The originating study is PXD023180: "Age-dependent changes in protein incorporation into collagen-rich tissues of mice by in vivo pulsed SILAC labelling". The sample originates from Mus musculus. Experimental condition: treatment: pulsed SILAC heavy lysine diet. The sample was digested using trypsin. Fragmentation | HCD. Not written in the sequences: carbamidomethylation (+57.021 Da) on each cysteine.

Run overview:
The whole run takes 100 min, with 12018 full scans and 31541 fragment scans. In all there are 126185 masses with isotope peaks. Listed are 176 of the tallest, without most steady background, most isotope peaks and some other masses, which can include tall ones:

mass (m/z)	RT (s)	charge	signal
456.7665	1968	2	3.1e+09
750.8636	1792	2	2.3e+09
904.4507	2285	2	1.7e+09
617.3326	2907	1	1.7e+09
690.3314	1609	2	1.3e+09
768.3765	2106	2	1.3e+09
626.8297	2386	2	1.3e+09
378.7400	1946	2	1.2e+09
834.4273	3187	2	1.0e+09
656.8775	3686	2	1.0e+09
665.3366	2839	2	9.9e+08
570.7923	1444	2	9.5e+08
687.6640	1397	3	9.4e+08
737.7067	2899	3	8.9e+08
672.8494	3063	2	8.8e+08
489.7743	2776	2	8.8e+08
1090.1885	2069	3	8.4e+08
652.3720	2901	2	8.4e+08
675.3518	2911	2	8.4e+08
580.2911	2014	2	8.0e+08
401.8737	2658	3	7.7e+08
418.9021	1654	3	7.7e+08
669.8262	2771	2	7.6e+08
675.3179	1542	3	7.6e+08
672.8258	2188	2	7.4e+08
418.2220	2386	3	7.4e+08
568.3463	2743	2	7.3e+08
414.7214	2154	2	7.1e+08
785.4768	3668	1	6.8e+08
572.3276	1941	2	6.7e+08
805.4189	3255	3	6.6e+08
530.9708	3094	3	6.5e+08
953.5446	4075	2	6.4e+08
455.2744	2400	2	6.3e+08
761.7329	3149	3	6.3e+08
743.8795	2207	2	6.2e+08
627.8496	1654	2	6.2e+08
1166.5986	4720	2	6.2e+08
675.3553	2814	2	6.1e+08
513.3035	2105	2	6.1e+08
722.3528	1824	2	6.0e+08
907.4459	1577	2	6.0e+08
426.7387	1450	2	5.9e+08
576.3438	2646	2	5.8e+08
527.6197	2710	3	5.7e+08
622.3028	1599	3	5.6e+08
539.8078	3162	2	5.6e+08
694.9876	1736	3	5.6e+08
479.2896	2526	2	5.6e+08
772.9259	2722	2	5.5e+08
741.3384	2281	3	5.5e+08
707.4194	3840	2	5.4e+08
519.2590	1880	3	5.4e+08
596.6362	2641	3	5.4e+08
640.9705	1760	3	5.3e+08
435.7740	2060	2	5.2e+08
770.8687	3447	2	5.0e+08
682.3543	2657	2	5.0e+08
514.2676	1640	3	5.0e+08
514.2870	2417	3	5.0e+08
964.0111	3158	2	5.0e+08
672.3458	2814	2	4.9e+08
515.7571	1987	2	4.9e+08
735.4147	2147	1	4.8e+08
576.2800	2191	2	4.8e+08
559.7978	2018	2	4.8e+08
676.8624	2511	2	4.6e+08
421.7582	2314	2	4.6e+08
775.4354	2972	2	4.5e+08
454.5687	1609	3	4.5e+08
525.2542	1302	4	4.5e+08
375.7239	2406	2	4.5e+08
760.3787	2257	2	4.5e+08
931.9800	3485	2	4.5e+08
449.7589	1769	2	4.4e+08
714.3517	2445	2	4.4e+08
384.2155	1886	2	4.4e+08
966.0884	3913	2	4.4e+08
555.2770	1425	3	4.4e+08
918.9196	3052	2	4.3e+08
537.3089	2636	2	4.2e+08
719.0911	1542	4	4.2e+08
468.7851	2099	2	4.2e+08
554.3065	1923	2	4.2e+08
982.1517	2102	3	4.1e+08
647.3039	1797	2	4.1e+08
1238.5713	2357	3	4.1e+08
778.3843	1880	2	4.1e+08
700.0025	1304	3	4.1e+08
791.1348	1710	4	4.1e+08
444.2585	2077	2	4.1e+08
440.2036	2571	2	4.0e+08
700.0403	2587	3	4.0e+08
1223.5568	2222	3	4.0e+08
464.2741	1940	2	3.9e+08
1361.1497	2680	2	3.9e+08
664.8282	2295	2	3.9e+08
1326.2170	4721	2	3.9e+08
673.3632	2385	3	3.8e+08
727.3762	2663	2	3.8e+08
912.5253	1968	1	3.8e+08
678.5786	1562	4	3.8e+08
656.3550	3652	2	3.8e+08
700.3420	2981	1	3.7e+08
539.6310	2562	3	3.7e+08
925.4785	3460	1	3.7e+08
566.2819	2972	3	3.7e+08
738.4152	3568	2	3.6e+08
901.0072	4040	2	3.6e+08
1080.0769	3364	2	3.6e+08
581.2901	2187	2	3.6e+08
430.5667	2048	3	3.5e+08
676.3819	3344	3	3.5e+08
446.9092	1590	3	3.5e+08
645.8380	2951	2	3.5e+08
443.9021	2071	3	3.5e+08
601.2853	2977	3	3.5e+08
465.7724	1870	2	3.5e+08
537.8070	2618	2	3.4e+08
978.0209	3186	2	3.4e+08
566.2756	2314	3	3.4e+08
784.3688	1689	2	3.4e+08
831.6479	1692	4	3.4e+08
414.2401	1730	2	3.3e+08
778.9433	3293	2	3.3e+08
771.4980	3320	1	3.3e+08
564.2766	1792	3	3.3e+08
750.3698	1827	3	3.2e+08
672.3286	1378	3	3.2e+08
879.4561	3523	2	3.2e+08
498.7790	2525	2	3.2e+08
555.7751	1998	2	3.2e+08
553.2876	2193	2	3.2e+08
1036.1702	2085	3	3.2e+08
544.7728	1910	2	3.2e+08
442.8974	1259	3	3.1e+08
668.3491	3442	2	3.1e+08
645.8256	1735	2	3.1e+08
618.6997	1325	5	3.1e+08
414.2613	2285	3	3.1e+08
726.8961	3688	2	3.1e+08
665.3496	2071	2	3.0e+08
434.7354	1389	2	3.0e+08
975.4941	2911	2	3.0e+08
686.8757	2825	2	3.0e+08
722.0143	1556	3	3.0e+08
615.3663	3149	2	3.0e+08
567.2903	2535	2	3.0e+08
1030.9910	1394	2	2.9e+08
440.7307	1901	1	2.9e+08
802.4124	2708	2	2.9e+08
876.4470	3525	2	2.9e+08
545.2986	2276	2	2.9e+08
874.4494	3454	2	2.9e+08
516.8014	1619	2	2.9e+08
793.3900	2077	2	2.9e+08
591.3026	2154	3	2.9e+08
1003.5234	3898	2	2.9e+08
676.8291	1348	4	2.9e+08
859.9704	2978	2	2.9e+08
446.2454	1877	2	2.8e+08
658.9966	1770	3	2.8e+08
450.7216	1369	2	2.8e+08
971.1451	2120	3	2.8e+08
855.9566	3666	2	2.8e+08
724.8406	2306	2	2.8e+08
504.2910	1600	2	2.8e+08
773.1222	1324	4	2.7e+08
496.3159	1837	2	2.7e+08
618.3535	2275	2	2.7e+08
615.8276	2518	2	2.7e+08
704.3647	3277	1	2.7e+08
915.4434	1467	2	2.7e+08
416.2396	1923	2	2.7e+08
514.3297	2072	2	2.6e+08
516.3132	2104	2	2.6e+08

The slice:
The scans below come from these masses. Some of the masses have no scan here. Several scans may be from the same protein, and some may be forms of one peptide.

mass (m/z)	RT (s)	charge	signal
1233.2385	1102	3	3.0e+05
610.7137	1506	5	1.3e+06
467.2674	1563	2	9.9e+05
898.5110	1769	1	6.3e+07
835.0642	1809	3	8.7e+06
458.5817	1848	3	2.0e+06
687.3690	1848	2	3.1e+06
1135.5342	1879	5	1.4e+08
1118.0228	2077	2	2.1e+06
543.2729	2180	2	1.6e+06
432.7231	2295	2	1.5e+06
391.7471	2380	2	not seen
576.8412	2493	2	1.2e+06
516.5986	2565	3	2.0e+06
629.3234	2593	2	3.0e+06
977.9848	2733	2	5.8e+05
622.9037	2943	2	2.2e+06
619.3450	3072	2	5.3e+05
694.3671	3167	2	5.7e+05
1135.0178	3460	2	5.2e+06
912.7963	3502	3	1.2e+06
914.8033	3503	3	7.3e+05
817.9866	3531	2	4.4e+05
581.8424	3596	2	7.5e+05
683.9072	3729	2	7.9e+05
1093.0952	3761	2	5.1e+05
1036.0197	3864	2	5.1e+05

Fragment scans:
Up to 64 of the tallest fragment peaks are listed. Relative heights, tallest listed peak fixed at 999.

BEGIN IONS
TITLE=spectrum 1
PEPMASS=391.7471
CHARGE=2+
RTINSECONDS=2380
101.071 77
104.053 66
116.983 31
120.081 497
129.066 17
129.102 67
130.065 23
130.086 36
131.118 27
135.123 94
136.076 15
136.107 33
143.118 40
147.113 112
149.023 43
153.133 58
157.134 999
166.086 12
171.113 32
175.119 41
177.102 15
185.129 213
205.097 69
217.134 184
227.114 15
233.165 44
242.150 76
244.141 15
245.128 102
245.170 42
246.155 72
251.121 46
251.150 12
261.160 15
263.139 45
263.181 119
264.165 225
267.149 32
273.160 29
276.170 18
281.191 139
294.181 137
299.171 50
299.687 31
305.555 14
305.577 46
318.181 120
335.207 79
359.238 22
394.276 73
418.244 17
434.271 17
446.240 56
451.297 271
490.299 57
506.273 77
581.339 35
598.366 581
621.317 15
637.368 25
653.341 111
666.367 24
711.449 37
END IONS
What it could be: {"ALFGLQK(+6)": "very high"}
From: EGF-like repeat and discoidin I-like domain-containing protein 3 (Edil3, O35474)
Fragment assignments: Imm-Q = 101.07; Imm-F = 120.08; y1-H2O = 135.12; y1-NH3 = 136.11; internal-GL-CO = 143.12; y1 = 153.13; a2 = 157.13; internal-GL = 171.11; internal-FG-CO = 177.10; b2 = 185.13; internal-FG = 205.10; internal-LF-CO = 233.17; internal-LQ = 242.15; internal-LF = 261.16; y2-H2O = 263.18; y2-NH3 = 264.17; y2 = 281.19; internal-GLQ = 299.17; y5++ = 299.69; internal-LFG = 318.18; y3 = 394.28; y4-NH3 = 434.27; internal-FGLQ = 446.24; y4 = 451.30; y5-NH3 = 581.34; y5 = 598.37; y6 = 711.45

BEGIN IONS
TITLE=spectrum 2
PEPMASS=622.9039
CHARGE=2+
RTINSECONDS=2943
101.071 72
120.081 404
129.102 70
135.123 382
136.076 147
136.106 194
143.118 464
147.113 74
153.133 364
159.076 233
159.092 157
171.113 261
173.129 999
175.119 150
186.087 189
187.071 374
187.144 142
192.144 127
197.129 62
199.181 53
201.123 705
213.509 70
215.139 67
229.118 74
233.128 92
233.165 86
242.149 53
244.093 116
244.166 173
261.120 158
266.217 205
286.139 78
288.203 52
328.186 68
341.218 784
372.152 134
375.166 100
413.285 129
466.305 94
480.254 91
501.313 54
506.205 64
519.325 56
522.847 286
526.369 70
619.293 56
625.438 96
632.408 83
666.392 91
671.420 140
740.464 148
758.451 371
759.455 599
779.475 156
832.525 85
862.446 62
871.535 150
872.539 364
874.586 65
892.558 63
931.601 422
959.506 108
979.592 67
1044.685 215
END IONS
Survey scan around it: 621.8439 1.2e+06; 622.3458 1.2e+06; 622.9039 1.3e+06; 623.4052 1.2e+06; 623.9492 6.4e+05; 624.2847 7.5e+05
What it could be: {"SLLGK(+6)DVLFLK(+6)": "very high"}
From: Phosphoglycerate kinase 1 (Pgk1, P09411)
Fragment assignments: Imm-F = 120.08; y1-H2O = 135.12; y1-NH3 = 136.11; y1 = 153.13; a2 = 173.13; b2 = 201.12; y2 = 266.22; internal-DVL = 328.19; y3 = 413.29; y8++ = 466.31; y9++ = 522.85; y4 = 526.37; y5 = 625.44; y6 = 740.46; b8 = 832.53; y7 = 874.59; y8 = 931.60; b9 = 979.59; y9 = 1044.69

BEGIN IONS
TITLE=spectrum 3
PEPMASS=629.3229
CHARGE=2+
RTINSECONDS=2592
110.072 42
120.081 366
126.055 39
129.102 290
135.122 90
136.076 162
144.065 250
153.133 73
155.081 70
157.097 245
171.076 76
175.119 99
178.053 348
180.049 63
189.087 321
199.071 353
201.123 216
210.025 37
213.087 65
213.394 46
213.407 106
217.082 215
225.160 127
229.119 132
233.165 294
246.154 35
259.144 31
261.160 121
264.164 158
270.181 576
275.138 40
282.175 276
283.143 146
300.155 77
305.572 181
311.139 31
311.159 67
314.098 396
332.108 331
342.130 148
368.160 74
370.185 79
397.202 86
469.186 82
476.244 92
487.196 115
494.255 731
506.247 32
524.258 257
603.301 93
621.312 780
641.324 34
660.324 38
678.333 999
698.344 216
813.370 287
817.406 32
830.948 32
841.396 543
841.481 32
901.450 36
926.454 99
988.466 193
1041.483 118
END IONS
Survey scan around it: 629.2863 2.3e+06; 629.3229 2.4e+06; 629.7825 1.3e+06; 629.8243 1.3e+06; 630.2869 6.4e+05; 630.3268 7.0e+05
What it could be: {"GVLFYGPPGCGK(+6)": "very high"}
From: Transitional endoplasmic reticulum ATPase (Vcp, Q01853)
Fragment assignments: Imm-F = 120.08; a2 = 129.10; y1-H2O = 135.12; Imm-Y = 136.08; y1 = 153.13; b2 = 157.10; b3 = 270.18; y6++ = 311.16; internal-FYG = 368.16; y3 = 370.19; internal-PPGCG = 469.19; y5 = 524.26; y6 = 621.31; y7 = 678.33; y8 = 841.40; y9 = 988.47

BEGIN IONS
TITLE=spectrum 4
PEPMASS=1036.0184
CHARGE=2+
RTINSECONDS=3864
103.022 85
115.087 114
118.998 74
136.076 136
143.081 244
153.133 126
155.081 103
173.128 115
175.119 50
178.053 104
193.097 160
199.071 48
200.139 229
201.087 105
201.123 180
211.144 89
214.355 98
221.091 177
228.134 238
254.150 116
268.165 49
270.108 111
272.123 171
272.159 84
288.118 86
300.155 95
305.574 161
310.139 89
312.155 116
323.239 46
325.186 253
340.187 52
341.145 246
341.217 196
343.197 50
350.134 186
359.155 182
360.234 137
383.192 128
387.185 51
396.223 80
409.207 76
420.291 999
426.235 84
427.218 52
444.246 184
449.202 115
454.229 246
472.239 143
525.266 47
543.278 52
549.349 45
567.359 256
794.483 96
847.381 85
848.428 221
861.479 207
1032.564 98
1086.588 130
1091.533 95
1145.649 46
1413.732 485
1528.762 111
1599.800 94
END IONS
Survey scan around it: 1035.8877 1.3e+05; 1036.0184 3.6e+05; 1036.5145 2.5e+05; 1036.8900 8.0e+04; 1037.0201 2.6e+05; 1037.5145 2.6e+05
What it could be: {"AAESLADPTEYENLFPGLK(+6)": "very high"}
From: Coatomer subunit beta' (Copb2, O55029)
Fragment assignments: a2 = 115.09; Imm-Y = 136.08; b2 = 143.08; y1 = 153.13; internal-PG = 155.08; internal-SL-CO = 173.13; internal-NL-CO = 200.14; internal-AE = 201.09; internal-SL = 201.12; internal-NL = 228.13; internal-SLA-H2O = 254.15; internal-PGL = 268.17; internal-AES-H2O = 270.11; b3 = 272.12; internal-SLA = 272.16; internal-AES = 288.12; internal-LAD = 300.16; y3 = 323.24; b4-H2O = 341.15; b4 = 359.16; internal-SLAD = 387.19; y4 = 420.29; a5 = 444.25; b5-H2O = 454.23; b5 = 472.24; b6-H2O = 525.27; b6 = 543.28; y5 = 567.36; y7 = 794.48; y15-NH3++ = 848.43; y9 = 1086.59; y12 = 1413.73; y13 = 1528.76; y14 = 1599.80

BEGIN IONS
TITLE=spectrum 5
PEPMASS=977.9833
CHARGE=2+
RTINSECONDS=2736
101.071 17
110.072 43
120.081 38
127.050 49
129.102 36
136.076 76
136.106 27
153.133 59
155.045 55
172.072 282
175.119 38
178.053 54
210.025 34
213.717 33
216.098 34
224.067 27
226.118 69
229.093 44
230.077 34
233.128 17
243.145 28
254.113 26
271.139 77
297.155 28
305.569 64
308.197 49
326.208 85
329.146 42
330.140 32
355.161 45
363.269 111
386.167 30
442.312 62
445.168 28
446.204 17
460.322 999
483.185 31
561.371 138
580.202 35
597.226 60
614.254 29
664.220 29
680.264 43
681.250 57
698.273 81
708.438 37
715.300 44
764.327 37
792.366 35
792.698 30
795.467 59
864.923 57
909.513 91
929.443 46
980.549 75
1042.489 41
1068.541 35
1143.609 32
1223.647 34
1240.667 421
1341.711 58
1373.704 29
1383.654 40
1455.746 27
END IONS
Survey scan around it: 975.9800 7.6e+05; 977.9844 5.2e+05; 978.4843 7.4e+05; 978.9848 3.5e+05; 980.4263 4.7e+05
What it could be: {"GNVDNNTPYANSFTPPIK(+6)": "very high"}
From: EGF-like repeat and discoidin I-like domain-containing protein 3 (Edil3, O35474)
Fragment assignments: Imm-F = 120.08; Imm-Y = 136.08; y1-NH3 = 136.11; y1 = 153.13; b2-NH3 = 155.05; b2 = 172.07; internal-NT = 216.10; internal-NN = 229.09; internal-DN = 230.08; a3 = 243.15; b3-NH3 = 254.11; b3 = 271.14; internal-PPI = 308.20; internal-NVD = 329.15; internal-NNT = 330.14; y3 = 363.27; b4 = 386.17; y4-H2O = 442.31; internal-DNNT = 445.17; internal-PYAN = 446.20; y4 = 460.32; b5-NH3 = 483.19; y5 = 561.37; b6-NH3 = 597.23; b6 = 614.25; b7-NH3 = 698.27; y6 = 708.44; b7 = 715.30; y7 = 795.47; y8 = 909.51; y9 = 980.55; y10 = 1143.61; y11-NH3 = 1223.65; y11 = 1240.67; y12 = 1341.71; y13 = 1455.75

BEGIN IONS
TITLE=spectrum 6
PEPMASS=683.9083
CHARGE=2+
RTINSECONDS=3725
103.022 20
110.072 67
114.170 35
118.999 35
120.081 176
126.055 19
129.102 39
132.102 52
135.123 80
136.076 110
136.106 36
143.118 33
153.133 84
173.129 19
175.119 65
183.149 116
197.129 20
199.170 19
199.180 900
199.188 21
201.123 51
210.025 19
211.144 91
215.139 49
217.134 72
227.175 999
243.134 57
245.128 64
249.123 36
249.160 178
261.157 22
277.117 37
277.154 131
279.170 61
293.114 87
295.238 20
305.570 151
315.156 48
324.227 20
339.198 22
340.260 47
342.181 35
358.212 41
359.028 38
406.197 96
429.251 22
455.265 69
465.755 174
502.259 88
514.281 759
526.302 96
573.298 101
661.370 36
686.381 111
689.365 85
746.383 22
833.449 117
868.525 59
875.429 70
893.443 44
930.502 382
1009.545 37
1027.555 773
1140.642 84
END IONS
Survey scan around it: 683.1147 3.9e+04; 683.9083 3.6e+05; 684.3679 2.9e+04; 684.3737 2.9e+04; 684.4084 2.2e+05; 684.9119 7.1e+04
What it could be: {"IIIPPFLAYGEK(+6)": "very high"}
From: Peptidyl-prolyl cis-trans isomerase FKBP10 (Fkbp10, Q61576)
Fragment assignments: Imm-F = 120.08; y1-H2O = 135.12; Imm-Y = 136.08; y1-NH3 = 136.11; y1 = 153.13; internal-IP-CO = 183.15; a2 = 199.18; internal-IP = 211.14; internal-PF-CO = 217.13; b2 = 227.18; internal-PF = 245.13; internal-FL = 261.16; internal-IIP = 324.23; y3 = 339.20; b3 = 340.26; internal-PPF = 342.18; internal-PFL = 358.21; internal-PFLA = 429.25; internal-IPPF = 455.27; y8++ = 465.76; y4 = 502.26; y9++ = 514.28; internal-PPFLA = 526.30; y5 = 573.30; y6 = 686.38; internal-PPFLAY = 689.37; y7 = 833.45; y8 = 930.50; y9-H2O = 1009.55; y9 = 1027.56; y10 = 1140.64

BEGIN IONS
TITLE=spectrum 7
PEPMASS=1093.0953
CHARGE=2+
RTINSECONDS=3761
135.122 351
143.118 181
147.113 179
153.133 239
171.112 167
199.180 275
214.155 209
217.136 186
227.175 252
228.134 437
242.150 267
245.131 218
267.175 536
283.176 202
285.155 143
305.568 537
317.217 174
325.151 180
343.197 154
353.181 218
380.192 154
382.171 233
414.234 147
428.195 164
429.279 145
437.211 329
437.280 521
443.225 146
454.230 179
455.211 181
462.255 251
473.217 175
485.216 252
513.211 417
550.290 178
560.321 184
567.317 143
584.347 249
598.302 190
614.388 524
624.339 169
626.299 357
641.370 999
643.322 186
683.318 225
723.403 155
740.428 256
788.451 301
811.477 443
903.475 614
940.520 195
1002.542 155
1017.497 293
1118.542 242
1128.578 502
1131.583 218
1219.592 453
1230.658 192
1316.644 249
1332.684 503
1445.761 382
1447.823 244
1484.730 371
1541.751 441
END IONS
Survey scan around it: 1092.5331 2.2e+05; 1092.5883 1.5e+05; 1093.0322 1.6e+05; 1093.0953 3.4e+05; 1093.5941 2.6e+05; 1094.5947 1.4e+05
What it could be: {"ILATGANVILTTGGIDDMYLK(+6)": "very high"}
From: T-complex protein 1 subunit alpha (Tcp1, P11983)
Fragment assignments: y1-H2O = 135.12; y1 = 153.13; a2 = 199.18; b2 = 227.18; internal-GGI = 228.13; internal-ANV = 285.16; internal-LATG = 343.20; y3 = 429.28; y4 = 560.32; b7-NH3 = 624.34; b7 = 641.37; b8 = 740.43; y9 = 1017.50; y10 = 1118.54; y11 = 1219.59; y12 = 1332.68; y13 = 1445.76

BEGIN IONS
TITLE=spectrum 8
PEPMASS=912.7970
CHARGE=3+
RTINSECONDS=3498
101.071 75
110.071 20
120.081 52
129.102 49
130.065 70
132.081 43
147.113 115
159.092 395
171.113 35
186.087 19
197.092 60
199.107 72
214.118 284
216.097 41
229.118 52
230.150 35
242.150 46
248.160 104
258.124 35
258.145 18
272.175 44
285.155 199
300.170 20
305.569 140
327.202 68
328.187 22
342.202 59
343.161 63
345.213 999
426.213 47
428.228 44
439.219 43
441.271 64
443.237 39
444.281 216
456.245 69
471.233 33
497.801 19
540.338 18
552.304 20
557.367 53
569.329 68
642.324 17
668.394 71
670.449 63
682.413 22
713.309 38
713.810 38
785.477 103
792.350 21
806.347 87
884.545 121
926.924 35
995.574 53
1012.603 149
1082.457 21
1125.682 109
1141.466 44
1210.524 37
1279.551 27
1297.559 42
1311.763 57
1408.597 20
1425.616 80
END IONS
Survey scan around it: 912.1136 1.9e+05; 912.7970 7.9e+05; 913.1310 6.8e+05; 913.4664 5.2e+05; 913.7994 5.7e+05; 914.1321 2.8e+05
What it could be: {"VNAWTSGHNDQSQWLQVDLLVPTK": "very high"}
From: EGF-like repeat and discoidin I-like domain-containing protein 3 (Edil3, O35474)
Fragment assignments: Imm-Q = 101.07; Imm-H = 110.07; y1-H2O = 129.10; y1 = 147.11; Imm-W = 159.09; internal-PT-CO = 171.11; internal-NA = 186.09; b2-NH3 = 197.09; internal-PT = 199.11; b2 = 214.12; internal-QS = 216.10; internal-DL = 229.12; y2-H2O = 230.15; internal-LQ = 242.15; y2 = 248.16; internal-AW = 258.12; internal-WL-CO = 272.18; b3 = 285.16; internal-WL = 300.17; y3-H2O = 327.20; y3-NH3 = 328.19; internal-DLL = 342.20; internal-QVD = 343.16; y3 = 345.21; internal-QWL = 428.23; internal-VDLL = 441.27; a4 = 443.24; y4 = 444.28; internal-LQVD = 456.25; b4 = 471.23; y9-H2O++ = 497.80; y5-NH3 = 540.34; y5 = 557.37; y6 = 670.45; b13++ = 713.31; b13++ M+1 = 713.81; y7 = 785.48; b14++ = 806.35; y8 = 884.55; b16++ = 926.92; y9-NH3 = 995.57; y9 = 1012.60; b10 = 1082.46; y10 = 1125.68; b11 = 1210.52; b12-H2O = 1279.55; b12 = 1297.56; y11 = 1311.76; b13-NH3 = 1408.60; b13 = 1425.62

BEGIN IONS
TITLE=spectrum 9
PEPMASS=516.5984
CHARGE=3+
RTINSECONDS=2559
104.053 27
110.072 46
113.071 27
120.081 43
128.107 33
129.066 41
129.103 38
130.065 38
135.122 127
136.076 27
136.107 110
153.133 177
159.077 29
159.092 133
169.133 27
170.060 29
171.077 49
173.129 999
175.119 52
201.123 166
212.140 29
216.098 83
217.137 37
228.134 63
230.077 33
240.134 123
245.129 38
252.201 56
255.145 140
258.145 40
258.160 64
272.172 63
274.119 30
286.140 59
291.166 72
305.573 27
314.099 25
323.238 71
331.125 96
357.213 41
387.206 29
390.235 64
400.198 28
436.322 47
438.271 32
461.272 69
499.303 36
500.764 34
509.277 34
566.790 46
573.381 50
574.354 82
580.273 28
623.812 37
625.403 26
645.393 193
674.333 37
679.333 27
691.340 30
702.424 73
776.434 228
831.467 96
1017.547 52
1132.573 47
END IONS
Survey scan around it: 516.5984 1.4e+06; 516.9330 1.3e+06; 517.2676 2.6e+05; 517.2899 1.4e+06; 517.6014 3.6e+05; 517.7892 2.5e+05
What it could be: {"SLTNDWEEHLAVK(+6)": "very high"}
From: Heat shock protein HSP 90-alpha (Hsp90aa1, P07901)
Fragment assignments: Imm-H = 110.07; y1-H2O = 135.12; y1-NH3 = 136.11; y1 = 153.13; Imm-W = 159.09; a2 = 173.13; b2 = 201.12; internal-TN = 216.10; internal-ND = 230.08; y2 = 252.20; y3 = 323.24; internal-TND = 331.13; y4 = 436.32; y8-NH3++ = 500.76; y8++ = 509.28; y9++ = 566.79; y5 = 573.38; y10++ = 623.81; y11++ = 674.33; y6 = 702.42; y7 = 831.47; y8 = 1017.55; y9 = 1132.57

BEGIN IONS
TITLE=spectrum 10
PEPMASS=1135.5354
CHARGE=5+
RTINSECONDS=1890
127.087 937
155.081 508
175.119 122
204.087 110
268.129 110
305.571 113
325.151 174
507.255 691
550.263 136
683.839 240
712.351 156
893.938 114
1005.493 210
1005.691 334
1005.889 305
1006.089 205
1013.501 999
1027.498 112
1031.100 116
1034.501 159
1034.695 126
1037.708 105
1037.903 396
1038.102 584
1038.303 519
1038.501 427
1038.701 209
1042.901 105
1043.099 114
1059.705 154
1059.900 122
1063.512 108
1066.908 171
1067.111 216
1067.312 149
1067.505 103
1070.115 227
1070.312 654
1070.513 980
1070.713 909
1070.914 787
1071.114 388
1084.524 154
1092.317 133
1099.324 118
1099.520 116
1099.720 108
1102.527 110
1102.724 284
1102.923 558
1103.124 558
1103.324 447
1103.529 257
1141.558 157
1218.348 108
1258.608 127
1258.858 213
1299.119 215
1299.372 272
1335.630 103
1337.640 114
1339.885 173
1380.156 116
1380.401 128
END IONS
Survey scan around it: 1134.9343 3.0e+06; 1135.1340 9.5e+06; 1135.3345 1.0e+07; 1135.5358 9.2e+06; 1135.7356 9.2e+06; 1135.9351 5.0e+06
What it could be: not identified

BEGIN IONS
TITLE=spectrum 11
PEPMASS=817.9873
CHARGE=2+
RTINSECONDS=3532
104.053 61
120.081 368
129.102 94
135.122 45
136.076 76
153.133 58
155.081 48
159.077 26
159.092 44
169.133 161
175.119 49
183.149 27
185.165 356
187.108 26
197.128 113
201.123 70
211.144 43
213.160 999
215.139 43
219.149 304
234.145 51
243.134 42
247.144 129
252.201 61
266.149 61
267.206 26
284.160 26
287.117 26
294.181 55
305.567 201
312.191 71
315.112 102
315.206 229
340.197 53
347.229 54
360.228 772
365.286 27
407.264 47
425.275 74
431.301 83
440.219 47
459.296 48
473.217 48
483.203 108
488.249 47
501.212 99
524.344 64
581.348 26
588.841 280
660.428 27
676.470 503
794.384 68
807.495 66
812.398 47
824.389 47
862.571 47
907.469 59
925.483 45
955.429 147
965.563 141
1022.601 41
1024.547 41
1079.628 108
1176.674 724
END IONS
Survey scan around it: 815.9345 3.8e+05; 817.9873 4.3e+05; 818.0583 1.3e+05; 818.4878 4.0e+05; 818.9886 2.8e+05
What it could be: {"IVFVPGCSVPLTIVK(+6)": "very high"}
From: Arginine--tRNA ligase, cytoplasmic (Rars1, Q9D0I9)
Fragment assignments: Imm-F = 120.08; y1-H2O = 135.12; y1 = 153.13; internal-PG = 155.08; internal-VP-CO = 169.13; internal-PL-CO = 183.15; a2 = 185.17; internal-SV = 187.11; internal-VP = 197.13; internal-PL = 211.14; b2 = 213.16; internal-LT = 215.14; internal-VF-CO = 219.15; internal-VF = 247.14; y2 = 252.20; internal-SVP-H2O = 266.15; internal-SVP = 284.16; internal-PLT-H2O = 294.18; internal-PLT = 312.19; internal-PGC = 315.11; b3 = 360.23; y3 = 365.29; internal-PLTI = 425.28; a4 = 431.30; b4 = 459.30; internal-PGCSV = 501.21; internal-PLTIV = 524.34; y11++ = 588.84; y6 = 676.47; y8 = 862.57; y9 = 1022.60; y10 = 1079.63; y11 = 1176.67

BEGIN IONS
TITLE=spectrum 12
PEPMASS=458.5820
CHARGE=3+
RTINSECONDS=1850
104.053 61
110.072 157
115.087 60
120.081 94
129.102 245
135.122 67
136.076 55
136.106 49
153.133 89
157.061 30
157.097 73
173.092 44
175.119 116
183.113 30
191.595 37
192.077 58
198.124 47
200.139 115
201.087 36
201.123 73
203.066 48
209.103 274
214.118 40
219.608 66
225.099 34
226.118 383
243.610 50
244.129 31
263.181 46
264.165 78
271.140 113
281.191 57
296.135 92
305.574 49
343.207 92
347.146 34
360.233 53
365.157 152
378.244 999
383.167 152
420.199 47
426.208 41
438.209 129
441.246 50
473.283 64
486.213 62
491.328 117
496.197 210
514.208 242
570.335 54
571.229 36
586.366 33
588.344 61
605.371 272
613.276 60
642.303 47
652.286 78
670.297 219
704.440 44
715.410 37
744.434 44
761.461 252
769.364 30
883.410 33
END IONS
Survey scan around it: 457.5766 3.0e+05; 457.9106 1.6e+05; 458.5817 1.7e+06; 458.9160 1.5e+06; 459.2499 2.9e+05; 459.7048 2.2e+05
What it could be: {"AHSSMVGVNLPQK(+6)": "very high"}
From: Phosphoglycerate kinase 1 (Pgk1, P09411)
Fragment assignments: Imm-M = 104.05; Imm-H = 110.07; internal-VG-CO = 129.10; y1-H2O = 135.12; y1-NH3 = 136.11; y1 = 153.13; internal-VG = 157.10; internal-PQ-CO = 198.12; b2 = 209.10; internal-VN = 214.12; internal-HS = 225.10; internal-PQ = 226.12; y2-H2O = 263.18; y2-NH3 = 264.17; internal-GVN = 271.14; y2 = 281.19; b3 = 296.14; y3-H2O = 360.23; b4-H2O = 365.16; y3 = 378.24; b4 = 383.17; a5 = 486.21; y4 = 491.33; b5-H2O = 496.20; b5 = 514.21; y5-NH3 = 588.34; y5 = 605.37; b6 = 613.28; a7 = 642.30; b7-H2O = 652.29; b7 = 670.30; y6 = 704.44; y7-NH3 = 744.43; y7 = 761.46; b8 = 769.36; b9 = 883.41

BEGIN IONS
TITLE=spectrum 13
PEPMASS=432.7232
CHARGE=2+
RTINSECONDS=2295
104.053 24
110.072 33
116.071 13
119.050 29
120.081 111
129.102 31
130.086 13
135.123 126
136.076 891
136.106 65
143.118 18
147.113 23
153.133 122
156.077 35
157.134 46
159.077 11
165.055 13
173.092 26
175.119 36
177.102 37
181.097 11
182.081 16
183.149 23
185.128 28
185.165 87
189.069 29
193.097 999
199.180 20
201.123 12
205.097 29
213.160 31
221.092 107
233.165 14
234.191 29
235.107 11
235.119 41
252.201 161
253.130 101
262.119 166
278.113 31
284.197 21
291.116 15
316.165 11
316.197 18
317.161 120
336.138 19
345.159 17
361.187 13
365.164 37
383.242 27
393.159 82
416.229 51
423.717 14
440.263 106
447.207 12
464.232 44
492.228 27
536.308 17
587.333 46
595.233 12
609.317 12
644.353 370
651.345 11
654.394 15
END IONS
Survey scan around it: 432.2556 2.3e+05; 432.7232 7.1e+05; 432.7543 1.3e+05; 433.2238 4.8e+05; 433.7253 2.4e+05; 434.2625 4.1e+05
What it could be: {"GYGFGMVK(+6)": "very high"}
From: Non-selective voltage-gated ion channel VDAC3 (Vdac3, Q60931)
Fragment assignments: Imm-M = 104.05; Imm-F = 120.08; y1-H2O = 135.12; Imm-Y = 136.08; y1-NH3 = 136.11; y1 = 153.13; internal-GF-CO = 177.10; internal-GM = 189.07; a2 = 193.10; internal-GF = 205.10; b2 = 221.09; y2-H2O = 234.19; y2 = 252.20; internal-GFG = 262.12; b3 = 278.11; internal-FGM = 336.14; y3 = 383.24; internal-GFGM = 393.16; parent-H2O++ = 423.72; y4 = 440.26; y5 = 587.33; b6-H2O = 595.23; y6 = 644.35

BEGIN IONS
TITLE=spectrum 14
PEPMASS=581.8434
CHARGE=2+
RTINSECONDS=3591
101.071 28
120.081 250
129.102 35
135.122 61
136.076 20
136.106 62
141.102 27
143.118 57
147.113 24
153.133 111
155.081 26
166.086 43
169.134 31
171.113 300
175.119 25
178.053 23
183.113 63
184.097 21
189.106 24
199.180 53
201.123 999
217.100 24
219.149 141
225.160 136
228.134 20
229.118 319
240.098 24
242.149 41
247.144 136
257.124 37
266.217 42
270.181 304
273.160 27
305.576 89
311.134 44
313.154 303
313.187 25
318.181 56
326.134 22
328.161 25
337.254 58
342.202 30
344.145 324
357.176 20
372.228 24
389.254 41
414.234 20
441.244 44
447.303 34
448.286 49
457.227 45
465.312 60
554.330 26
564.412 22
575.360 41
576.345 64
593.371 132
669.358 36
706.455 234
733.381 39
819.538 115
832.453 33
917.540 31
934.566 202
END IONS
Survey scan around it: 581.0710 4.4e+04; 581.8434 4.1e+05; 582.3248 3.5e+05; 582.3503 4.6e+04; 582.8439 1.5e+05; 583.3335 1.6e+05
What it could be: {"DLDLLQQALK(+6)": "very high"}
From: Cell surface hyaluronidase (Cemip2, Q5FWI3)
Fragment assignments: Imm-Q = 101.07; y1-H2O = 135.12; y1-NH3 = 136.11; y1 = 153.13; a2 = 201.12; b2 = 229.12; internal-LQ = 242.15; internal-QQ = 257.12; y2 = 266.22; internal-QAL = 313.19; b3-H2O = 326.13; internal-QQA = 328.16; y3 = 337.25; internal-LDL = 342.20; b3 = 344.15; internal-LQQA = 441.24; y4-H2O = 447.30; y4-NH3 = 448.29; b4 = 457.23; y4 = 465.31; y5-NH3 = 576.35; y5 = 593.37; y6 = 706.46; y7 = 819.54; y8-NH3 = 917.54; y8 = 934.57

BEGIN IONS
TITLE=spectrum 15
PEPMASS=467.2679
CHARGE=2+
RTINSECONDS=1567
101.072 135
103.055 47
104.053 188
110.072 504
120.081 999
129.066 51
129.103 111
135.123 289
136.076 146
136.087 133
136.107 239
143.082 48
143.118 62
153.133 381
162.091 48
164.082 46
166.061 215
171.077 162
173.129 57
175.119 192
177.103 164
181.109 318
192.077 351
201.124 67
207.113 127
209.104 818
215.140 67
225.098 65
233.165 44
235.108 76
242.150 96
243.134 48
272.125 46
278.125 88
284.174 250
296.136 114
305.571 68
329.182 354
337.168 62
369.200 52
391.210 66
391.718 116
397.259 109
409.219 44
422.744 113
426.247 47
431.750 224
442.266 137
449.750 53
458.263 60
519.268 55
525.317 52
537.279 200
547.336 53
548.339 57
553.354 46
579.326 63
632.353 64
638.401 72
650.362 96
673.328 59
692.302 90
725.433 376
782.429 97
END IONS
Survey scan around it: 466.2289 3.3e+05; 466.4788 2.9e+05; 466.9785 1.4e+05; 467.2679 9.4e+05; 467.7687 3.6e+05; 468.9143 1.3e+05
What it could be: {"AHSIQIMK(+6)": "very high"}
From: Large ribosomal subunit protein eL20 (Rpl18a, P62717)
Fragment assignments: Imm-Q = 101.07; Imm-M = 104.05; Imm-H = 110.07; y1-H2O = 135.12; y1-NH3 = 136.11; y1 = 153.13; internal-SI-CO = 173.13; a2 = 181.11; internal-SI = 201.12; b2 = 209.10; internal-HS = 225.10; internal-IQ = 242.15; b3-H2O = 278.13; y2 = 284.17; b3 = 296.14; internal-SIQ = 329.18; b7++ = 391.21; y3 = 397.26; b4 = 409.22; y7-H2O++ = 422.74; y7++ = 431.75; internal-SIQI = 442.27; parent-H2O++ = 458.26; b5-H2O = 519.27; y4 = 525.32; b5 = 537.28; b6-H2O = 632.35; y5 = 638.40; b6 = 650.36; y6 = 725.43

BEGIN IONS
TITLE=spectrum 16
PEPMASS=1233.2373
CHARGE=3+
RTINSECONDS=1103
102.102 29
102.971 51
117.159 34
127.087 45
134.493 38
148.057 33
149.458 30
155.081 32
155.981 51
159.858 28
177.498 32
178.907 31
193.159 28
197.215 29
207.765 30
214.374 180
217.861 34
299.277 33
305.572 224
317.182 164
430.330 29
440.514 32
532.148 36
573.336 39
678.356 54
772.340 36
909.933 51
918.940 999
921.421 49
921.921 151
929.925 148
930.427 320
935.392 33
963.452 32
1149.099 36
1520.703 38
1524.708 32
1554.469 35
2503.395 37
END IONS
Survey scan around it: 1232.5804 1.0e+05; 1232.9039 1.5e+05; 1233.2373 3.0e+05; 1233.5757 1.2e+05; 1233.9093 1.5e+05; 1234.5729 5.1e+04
What it could be: not identified

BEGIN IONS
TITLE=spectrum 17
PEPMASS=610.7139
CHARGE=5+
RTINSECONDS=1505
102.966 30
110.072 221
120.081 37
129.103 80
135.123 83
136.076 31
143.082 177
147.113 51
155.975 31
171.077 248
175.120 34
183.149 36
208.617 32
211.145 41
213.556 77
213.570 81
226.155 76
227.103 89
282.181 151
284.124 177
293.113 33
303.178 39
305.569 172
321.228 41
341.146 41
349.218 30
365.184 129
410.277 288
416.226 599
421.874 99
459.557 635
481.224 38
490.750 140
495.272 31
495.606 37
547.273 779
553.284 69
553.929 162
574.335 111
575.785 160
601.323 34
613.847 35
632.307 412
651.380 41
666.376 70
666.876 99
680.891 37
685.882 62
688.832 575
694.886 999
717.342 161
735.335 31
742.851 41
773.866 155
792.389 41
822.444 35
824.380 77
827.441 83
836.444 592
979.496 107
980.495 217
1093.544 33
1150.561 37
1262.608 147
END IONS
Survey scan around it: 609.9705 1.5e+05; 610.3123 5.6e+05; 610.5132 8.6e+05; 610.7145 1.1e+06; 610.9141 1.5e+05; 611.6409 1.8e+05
What it could be: no reliable match

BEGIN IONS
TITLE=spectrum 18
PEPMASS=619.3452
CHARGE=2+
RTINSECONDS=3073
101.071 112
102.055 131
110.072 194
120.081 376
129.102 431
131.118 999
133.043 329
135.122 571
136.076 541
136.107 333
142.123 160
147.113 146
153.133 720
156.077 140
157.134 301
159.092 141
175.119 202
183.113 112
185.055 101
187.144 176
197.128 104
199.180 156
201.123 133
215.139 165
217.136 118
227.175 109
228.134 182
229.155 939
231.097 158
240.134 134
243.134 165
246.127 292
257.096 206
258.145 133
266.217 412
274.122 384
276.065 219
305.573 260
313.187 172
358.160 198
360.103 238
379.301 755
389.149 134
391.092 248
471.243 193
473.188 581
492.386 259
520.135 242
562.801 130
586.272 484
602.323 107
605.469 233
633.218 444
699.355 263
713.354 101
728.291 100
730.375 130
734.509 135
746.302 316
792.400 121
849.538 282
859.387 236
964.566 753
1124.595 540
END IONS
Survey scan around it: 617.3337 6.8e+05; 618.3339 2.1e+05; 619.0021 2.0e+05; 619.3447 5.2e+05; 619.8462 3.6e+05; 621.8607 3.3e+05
What it could be: {"ICDDELILIK(+6)": "very high"}
From: T-complex protein 1 subunit alpha (Tcp1, P11983)
Fragment assignments: Imm-E = 102.06; Imm-C(cam) = 133.04; y1-H2O = 135.12; y1-NH3 = 136.11; y1 = 153.13; a2 = 246.13; y2 = 266.22; b2 = 274.12; internal-DEL = 358.16; internal-DDE = 360.10; y3 = 379.30; b3 = 389.15; internal-CDD = 391.09; internal-DELI = 471.24; internal-DDEL = 473.19; y4 = 492.39; internal-CDDE = 520.14; y9++ = 562.80; y5 = 605.47; b5 = 633.22; b6-H2O = 728.29; y6 = 734.51; b6 = 746.30; y7 = 849.54; b7 = 859.39; y8 = 964.57; y9 = 1124.60

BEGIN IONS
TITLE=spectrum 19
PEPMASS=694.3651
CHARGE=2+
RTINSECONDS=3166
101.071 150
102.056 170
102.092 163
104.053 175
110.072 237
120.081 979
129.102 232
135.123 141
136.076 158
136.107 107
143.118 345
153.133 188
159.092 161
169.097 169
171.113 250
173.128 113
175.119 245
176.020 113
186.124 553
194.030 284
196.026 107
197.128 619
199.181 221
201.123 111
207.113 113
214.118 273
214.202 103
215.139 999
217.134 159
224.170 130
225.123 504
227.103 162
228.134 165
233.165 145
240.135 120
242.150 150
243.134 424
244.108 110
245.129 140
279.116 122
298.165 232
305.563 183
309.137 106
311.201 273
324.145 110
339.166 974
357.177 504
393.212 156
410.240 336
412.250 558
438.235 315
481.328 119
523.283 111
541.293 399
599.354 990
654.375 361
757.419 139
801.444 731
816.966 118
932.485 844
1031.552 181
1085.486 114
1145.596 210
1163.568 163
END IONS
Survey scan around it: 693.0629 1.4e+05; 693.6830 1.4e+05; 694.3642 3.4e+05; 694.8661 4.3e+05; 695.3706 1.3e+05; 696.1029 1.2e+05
What it could be: {"ELNVMFIETSAK(+6)": "very high"}
From: Ras-related protein Rab-6A (Rab6a, P35279)
Fragment assignments: a1 = 102.06; Imm-M = 104.05; Imm-F = 120.08; y1-H2O = 135.12; y1-NH3 = 136.11; y1 = 153.13; internal-NV-CO = 186.12; internal-NV = 214.12; a2 = 215.14; y2 = 224.17; b2-H2O = 225.12; internal-LN = 228.13; b2 = 243.13; internal-MF = 279.12; y3 = 311.20; b3-H2O = 339.17; b3 = 357.18; y4 = 412.25; b4-H2O = 438.24; y5-H2O = 523.28; y5 = 541.29; y6 = 654.38; y7 = 801.44; y8 = 932.49; y9 = 1031.55; y10 = 1145.60

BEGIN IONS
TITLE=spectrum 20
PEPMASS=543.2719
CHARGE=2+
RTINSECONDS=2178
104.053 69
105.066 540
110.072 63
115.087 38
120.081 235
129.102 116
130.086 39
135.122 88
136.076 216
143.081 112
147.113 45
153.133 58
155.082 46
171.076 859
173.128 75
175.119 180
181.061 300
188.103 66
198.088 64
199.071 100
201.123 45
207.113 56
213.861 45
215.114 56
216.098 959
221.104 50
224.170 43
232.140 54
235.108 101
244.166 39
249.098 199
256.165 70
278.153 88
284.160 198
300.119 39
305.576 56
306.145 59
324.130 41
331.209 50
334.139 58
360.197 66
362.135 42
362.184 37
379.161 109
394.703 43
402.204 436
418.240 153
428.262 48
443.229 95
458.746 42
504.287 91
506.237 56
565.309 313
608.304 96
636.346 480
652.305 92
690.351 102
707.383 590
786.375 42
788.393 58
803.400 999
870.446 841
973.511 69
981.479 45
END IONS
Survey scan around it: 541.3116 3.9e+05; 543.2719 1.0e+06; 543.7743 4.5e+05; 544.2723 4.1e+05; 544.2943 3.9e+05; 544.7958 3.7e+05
What it could be: {"SQYAAFSVGR": "very high"}
From: Complement C1q tumor necrosis factor-related protein 1 (C1qtnf1, Q9QXP7)
Fragment assignments: internal-AA-CO = 115.09; Imm-F = 120.08; Imm-Y = 136.08; internal-AA = 143.08; y1 = 175.12; a2 = 188.10; b2-H2O = 198.09; b2-NH3 = 199.07; internal-YA-CO = 207.11; y2-NH3 = 215.11; b2 = 216.10; y2 = 232.14; internal-YA = 235.11; internal-YAA = 306.15; y3 = 331.21; b3-NH3 = 362.14; b3 = 379.16; y4 = 418.24; y5 = 565.31; y6 = 636.35; y7-NH3 = 690.35; y7 = 707.38; y8 = 870.45; y9-NH3 = 981.48

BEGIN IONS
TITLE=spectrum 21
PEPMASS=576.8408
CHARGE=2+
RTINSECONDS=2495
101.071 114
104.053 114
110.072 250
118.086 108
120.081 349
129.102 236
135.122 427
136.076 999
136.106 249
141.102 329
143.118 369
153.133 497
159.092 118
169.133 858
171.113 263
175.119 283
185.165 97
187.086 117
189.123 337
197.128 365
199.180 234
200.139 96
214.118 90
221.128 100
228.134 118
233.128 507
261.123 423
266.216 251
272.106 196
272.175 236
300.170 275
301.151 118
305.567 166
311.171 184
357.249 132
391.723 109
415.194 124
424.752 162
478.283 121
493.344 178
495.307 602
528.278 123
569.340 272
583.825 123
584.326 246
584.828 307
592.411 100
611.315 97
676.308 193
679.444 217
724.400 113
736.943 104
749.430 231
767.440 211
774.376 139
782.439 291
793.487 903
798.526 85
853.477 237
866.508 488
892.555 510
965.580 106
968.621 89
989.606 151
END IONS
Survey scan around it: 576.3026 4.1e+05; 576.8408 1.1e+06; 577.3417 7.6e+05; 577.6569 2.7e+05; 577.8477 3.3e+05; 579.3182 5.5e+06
What it could be: {"YPVNSVNILK(+6)": "very high"}
From: T-complex protein 1 subunit alpha (Tcp1, P11983)
Fragment assignments: y1-H2O = 135.12; Imm-Y = 136.08; y1-NH3 = 136.11; y1 = 153.13; a2 = 233.13; b2 = 261.12; y2 = 266.22; internal-VNS = 301.15; internal-PVN = 311.17; internal-NSVN = 415.19; y4 = 493.34; y9++ = 495.31; y5 = 592.41; internal-PVNSVN = 611.32; y6 = 679.44; b7 = 774.38; y7 = 793.49; y8 = 892.56; y9 = 989.61

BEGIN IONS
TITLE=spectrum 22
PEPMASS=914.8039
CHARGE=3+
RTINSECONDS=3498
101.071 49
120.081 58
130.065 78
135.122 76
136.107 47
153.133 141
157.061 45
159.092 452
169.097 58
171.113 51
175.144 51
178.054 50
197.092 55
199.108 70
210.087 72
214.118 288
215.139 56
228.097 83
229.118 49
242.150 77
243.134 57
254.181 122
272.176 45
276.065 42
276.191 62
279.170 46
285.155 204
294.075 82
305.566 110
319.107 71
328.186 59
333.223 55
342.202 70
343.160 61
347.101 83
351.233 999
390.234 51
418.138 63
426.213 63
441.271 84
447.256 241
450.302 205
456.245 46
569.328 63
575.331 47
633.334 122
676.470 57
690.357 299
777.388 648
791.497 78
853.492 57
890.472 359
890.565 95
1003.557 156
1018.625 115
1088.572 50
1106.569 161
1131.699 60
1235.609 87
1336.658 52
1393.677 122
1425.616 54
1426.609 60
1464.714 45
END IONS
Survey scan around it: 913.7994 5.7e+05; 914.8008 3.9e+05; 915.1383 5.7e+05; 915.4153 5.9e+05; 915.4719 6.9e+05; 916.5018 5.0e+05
Against scan 8, the neutral mass is about 6.02 Da heavier. Shared peaks include scan 8's b2, b3 and b13. Shifted by that mass: scan 8's y1 to 153.13, y2 to 254.18, y3 to 351.23, y4 to 450.30, y6 to 676.47.
What it could be: {"VNAWTSGHNDQSQWLQVDLLVPTK(+6)": "very high"}
From: EGF-like repeat and discoidin I-like domain-containing protein 3 (Edil3, O35474)
Fragment assignments: Imm-Q = 101.07; y1-H2O = 135.12; y1-NH3 = 136.11; y1 = 153.13; Imm-W = 159.09; b2-NH3 = 197.09; b2 = 214.12; y2 = 254.18; b3 = 285.16; internal-VDL = 328.19; y3-H2O = 333.22; internal-DLL = 342.20; internal-QVD = 343.16; y3 = 351.23; internal-VDLL = 441.27; y4 = 450.30; internal-LQVD = 456.25; y6 = 676.47; y7 = 791.50; y8 = 890.57; y9 = 1018.63; y10 = 1131.70; b13 = 1425.62; b13 M+1 = 1426.61

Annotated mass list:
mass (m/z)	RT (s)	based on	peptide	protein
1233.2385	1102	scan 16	unknown	-
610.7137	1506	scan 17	unknown	-
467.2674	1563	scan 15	AHSIQIMK(+6)	Rpl18a
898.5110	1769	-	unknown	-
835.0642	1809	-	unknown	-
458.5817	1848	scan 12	AHSSMVGVNLPQK(+6)	Pgk1
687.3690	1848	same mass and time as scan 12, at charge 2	AHSSMVGVNLPQK(+6)	Pgk1
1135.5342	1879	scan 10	unknown	-
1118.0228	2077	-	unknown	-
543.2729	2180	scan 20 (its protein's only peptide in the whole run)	SQYAAFSVGR	C1qtnf1 (rests on one peptide)
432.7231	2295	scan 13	GYGFGMVK(+6)	Vdac3
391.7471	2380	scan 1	ALFGLQK(+6)	Edil3
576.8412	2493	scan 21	YPVNSVNILK(+6)	Tcp1
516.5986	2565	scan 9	SLTNDWEEHLAVK(+6)	Hsp90aa1
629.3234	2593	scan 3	GVLFYGPPGCGK(+6)	Vcp
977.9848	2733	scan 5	GNVDNNTPYANSFTPPIK(+6)	Edil3
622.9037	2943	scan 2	SLLGK(+6)DVLFLK(+6)	Pgk1
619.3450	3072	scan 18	ICDDELILIK(+6)	Tcp1
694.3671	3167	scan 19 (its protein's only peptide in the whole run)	ELNVMFIETSAK(+6)	Rab6a (rests on one peptide)
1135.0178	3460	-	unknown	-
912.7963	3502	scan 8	VNAWTSGHNDQSQWLQVDLLVPTK	Edil3
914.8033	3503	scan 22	VNAWTSGHNDQSQWLQVDLLVPTK(+6)	Edil3
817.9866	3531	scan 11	IVFVPGCSVPLTIVK(+6)	Rars1
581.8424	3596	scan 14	DLDLLQQALK(+6)	Cemip2
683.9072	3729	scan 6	IIIPPFLAYGEK(+6)	Fkbp10
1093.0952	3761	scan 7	ILATGANVILTTGGIDDMYLK(+6)	Tcp1
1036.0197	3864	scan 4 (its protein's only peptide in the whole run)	AAESLADPTEYENLFPGLK(+6)	Copb2 (rests on one peptide)

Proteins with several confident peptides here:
- Scans 1, 5, 8 and 22: 3 peptides of EGF-like repeat and discoidin I-like domain-containing protein 3 (Edil3, O35474). These scans cover residues 182-188, 273-290 and 364-387 of its 480 residues.
- Scans 2 and 12: 2 peptides of Phosphoglycerate kinase 1 (Pgk1, P09411). These scans cover residues 87-97 and 172-184 of its 417 residues.
- Scans 7, 18 and 21: 3 peptides of T-complex protein 1 subunit alpha (Tcp1, P11983). These scans cover residues 190-199, 278-298 and 356-365 of its 556 residues.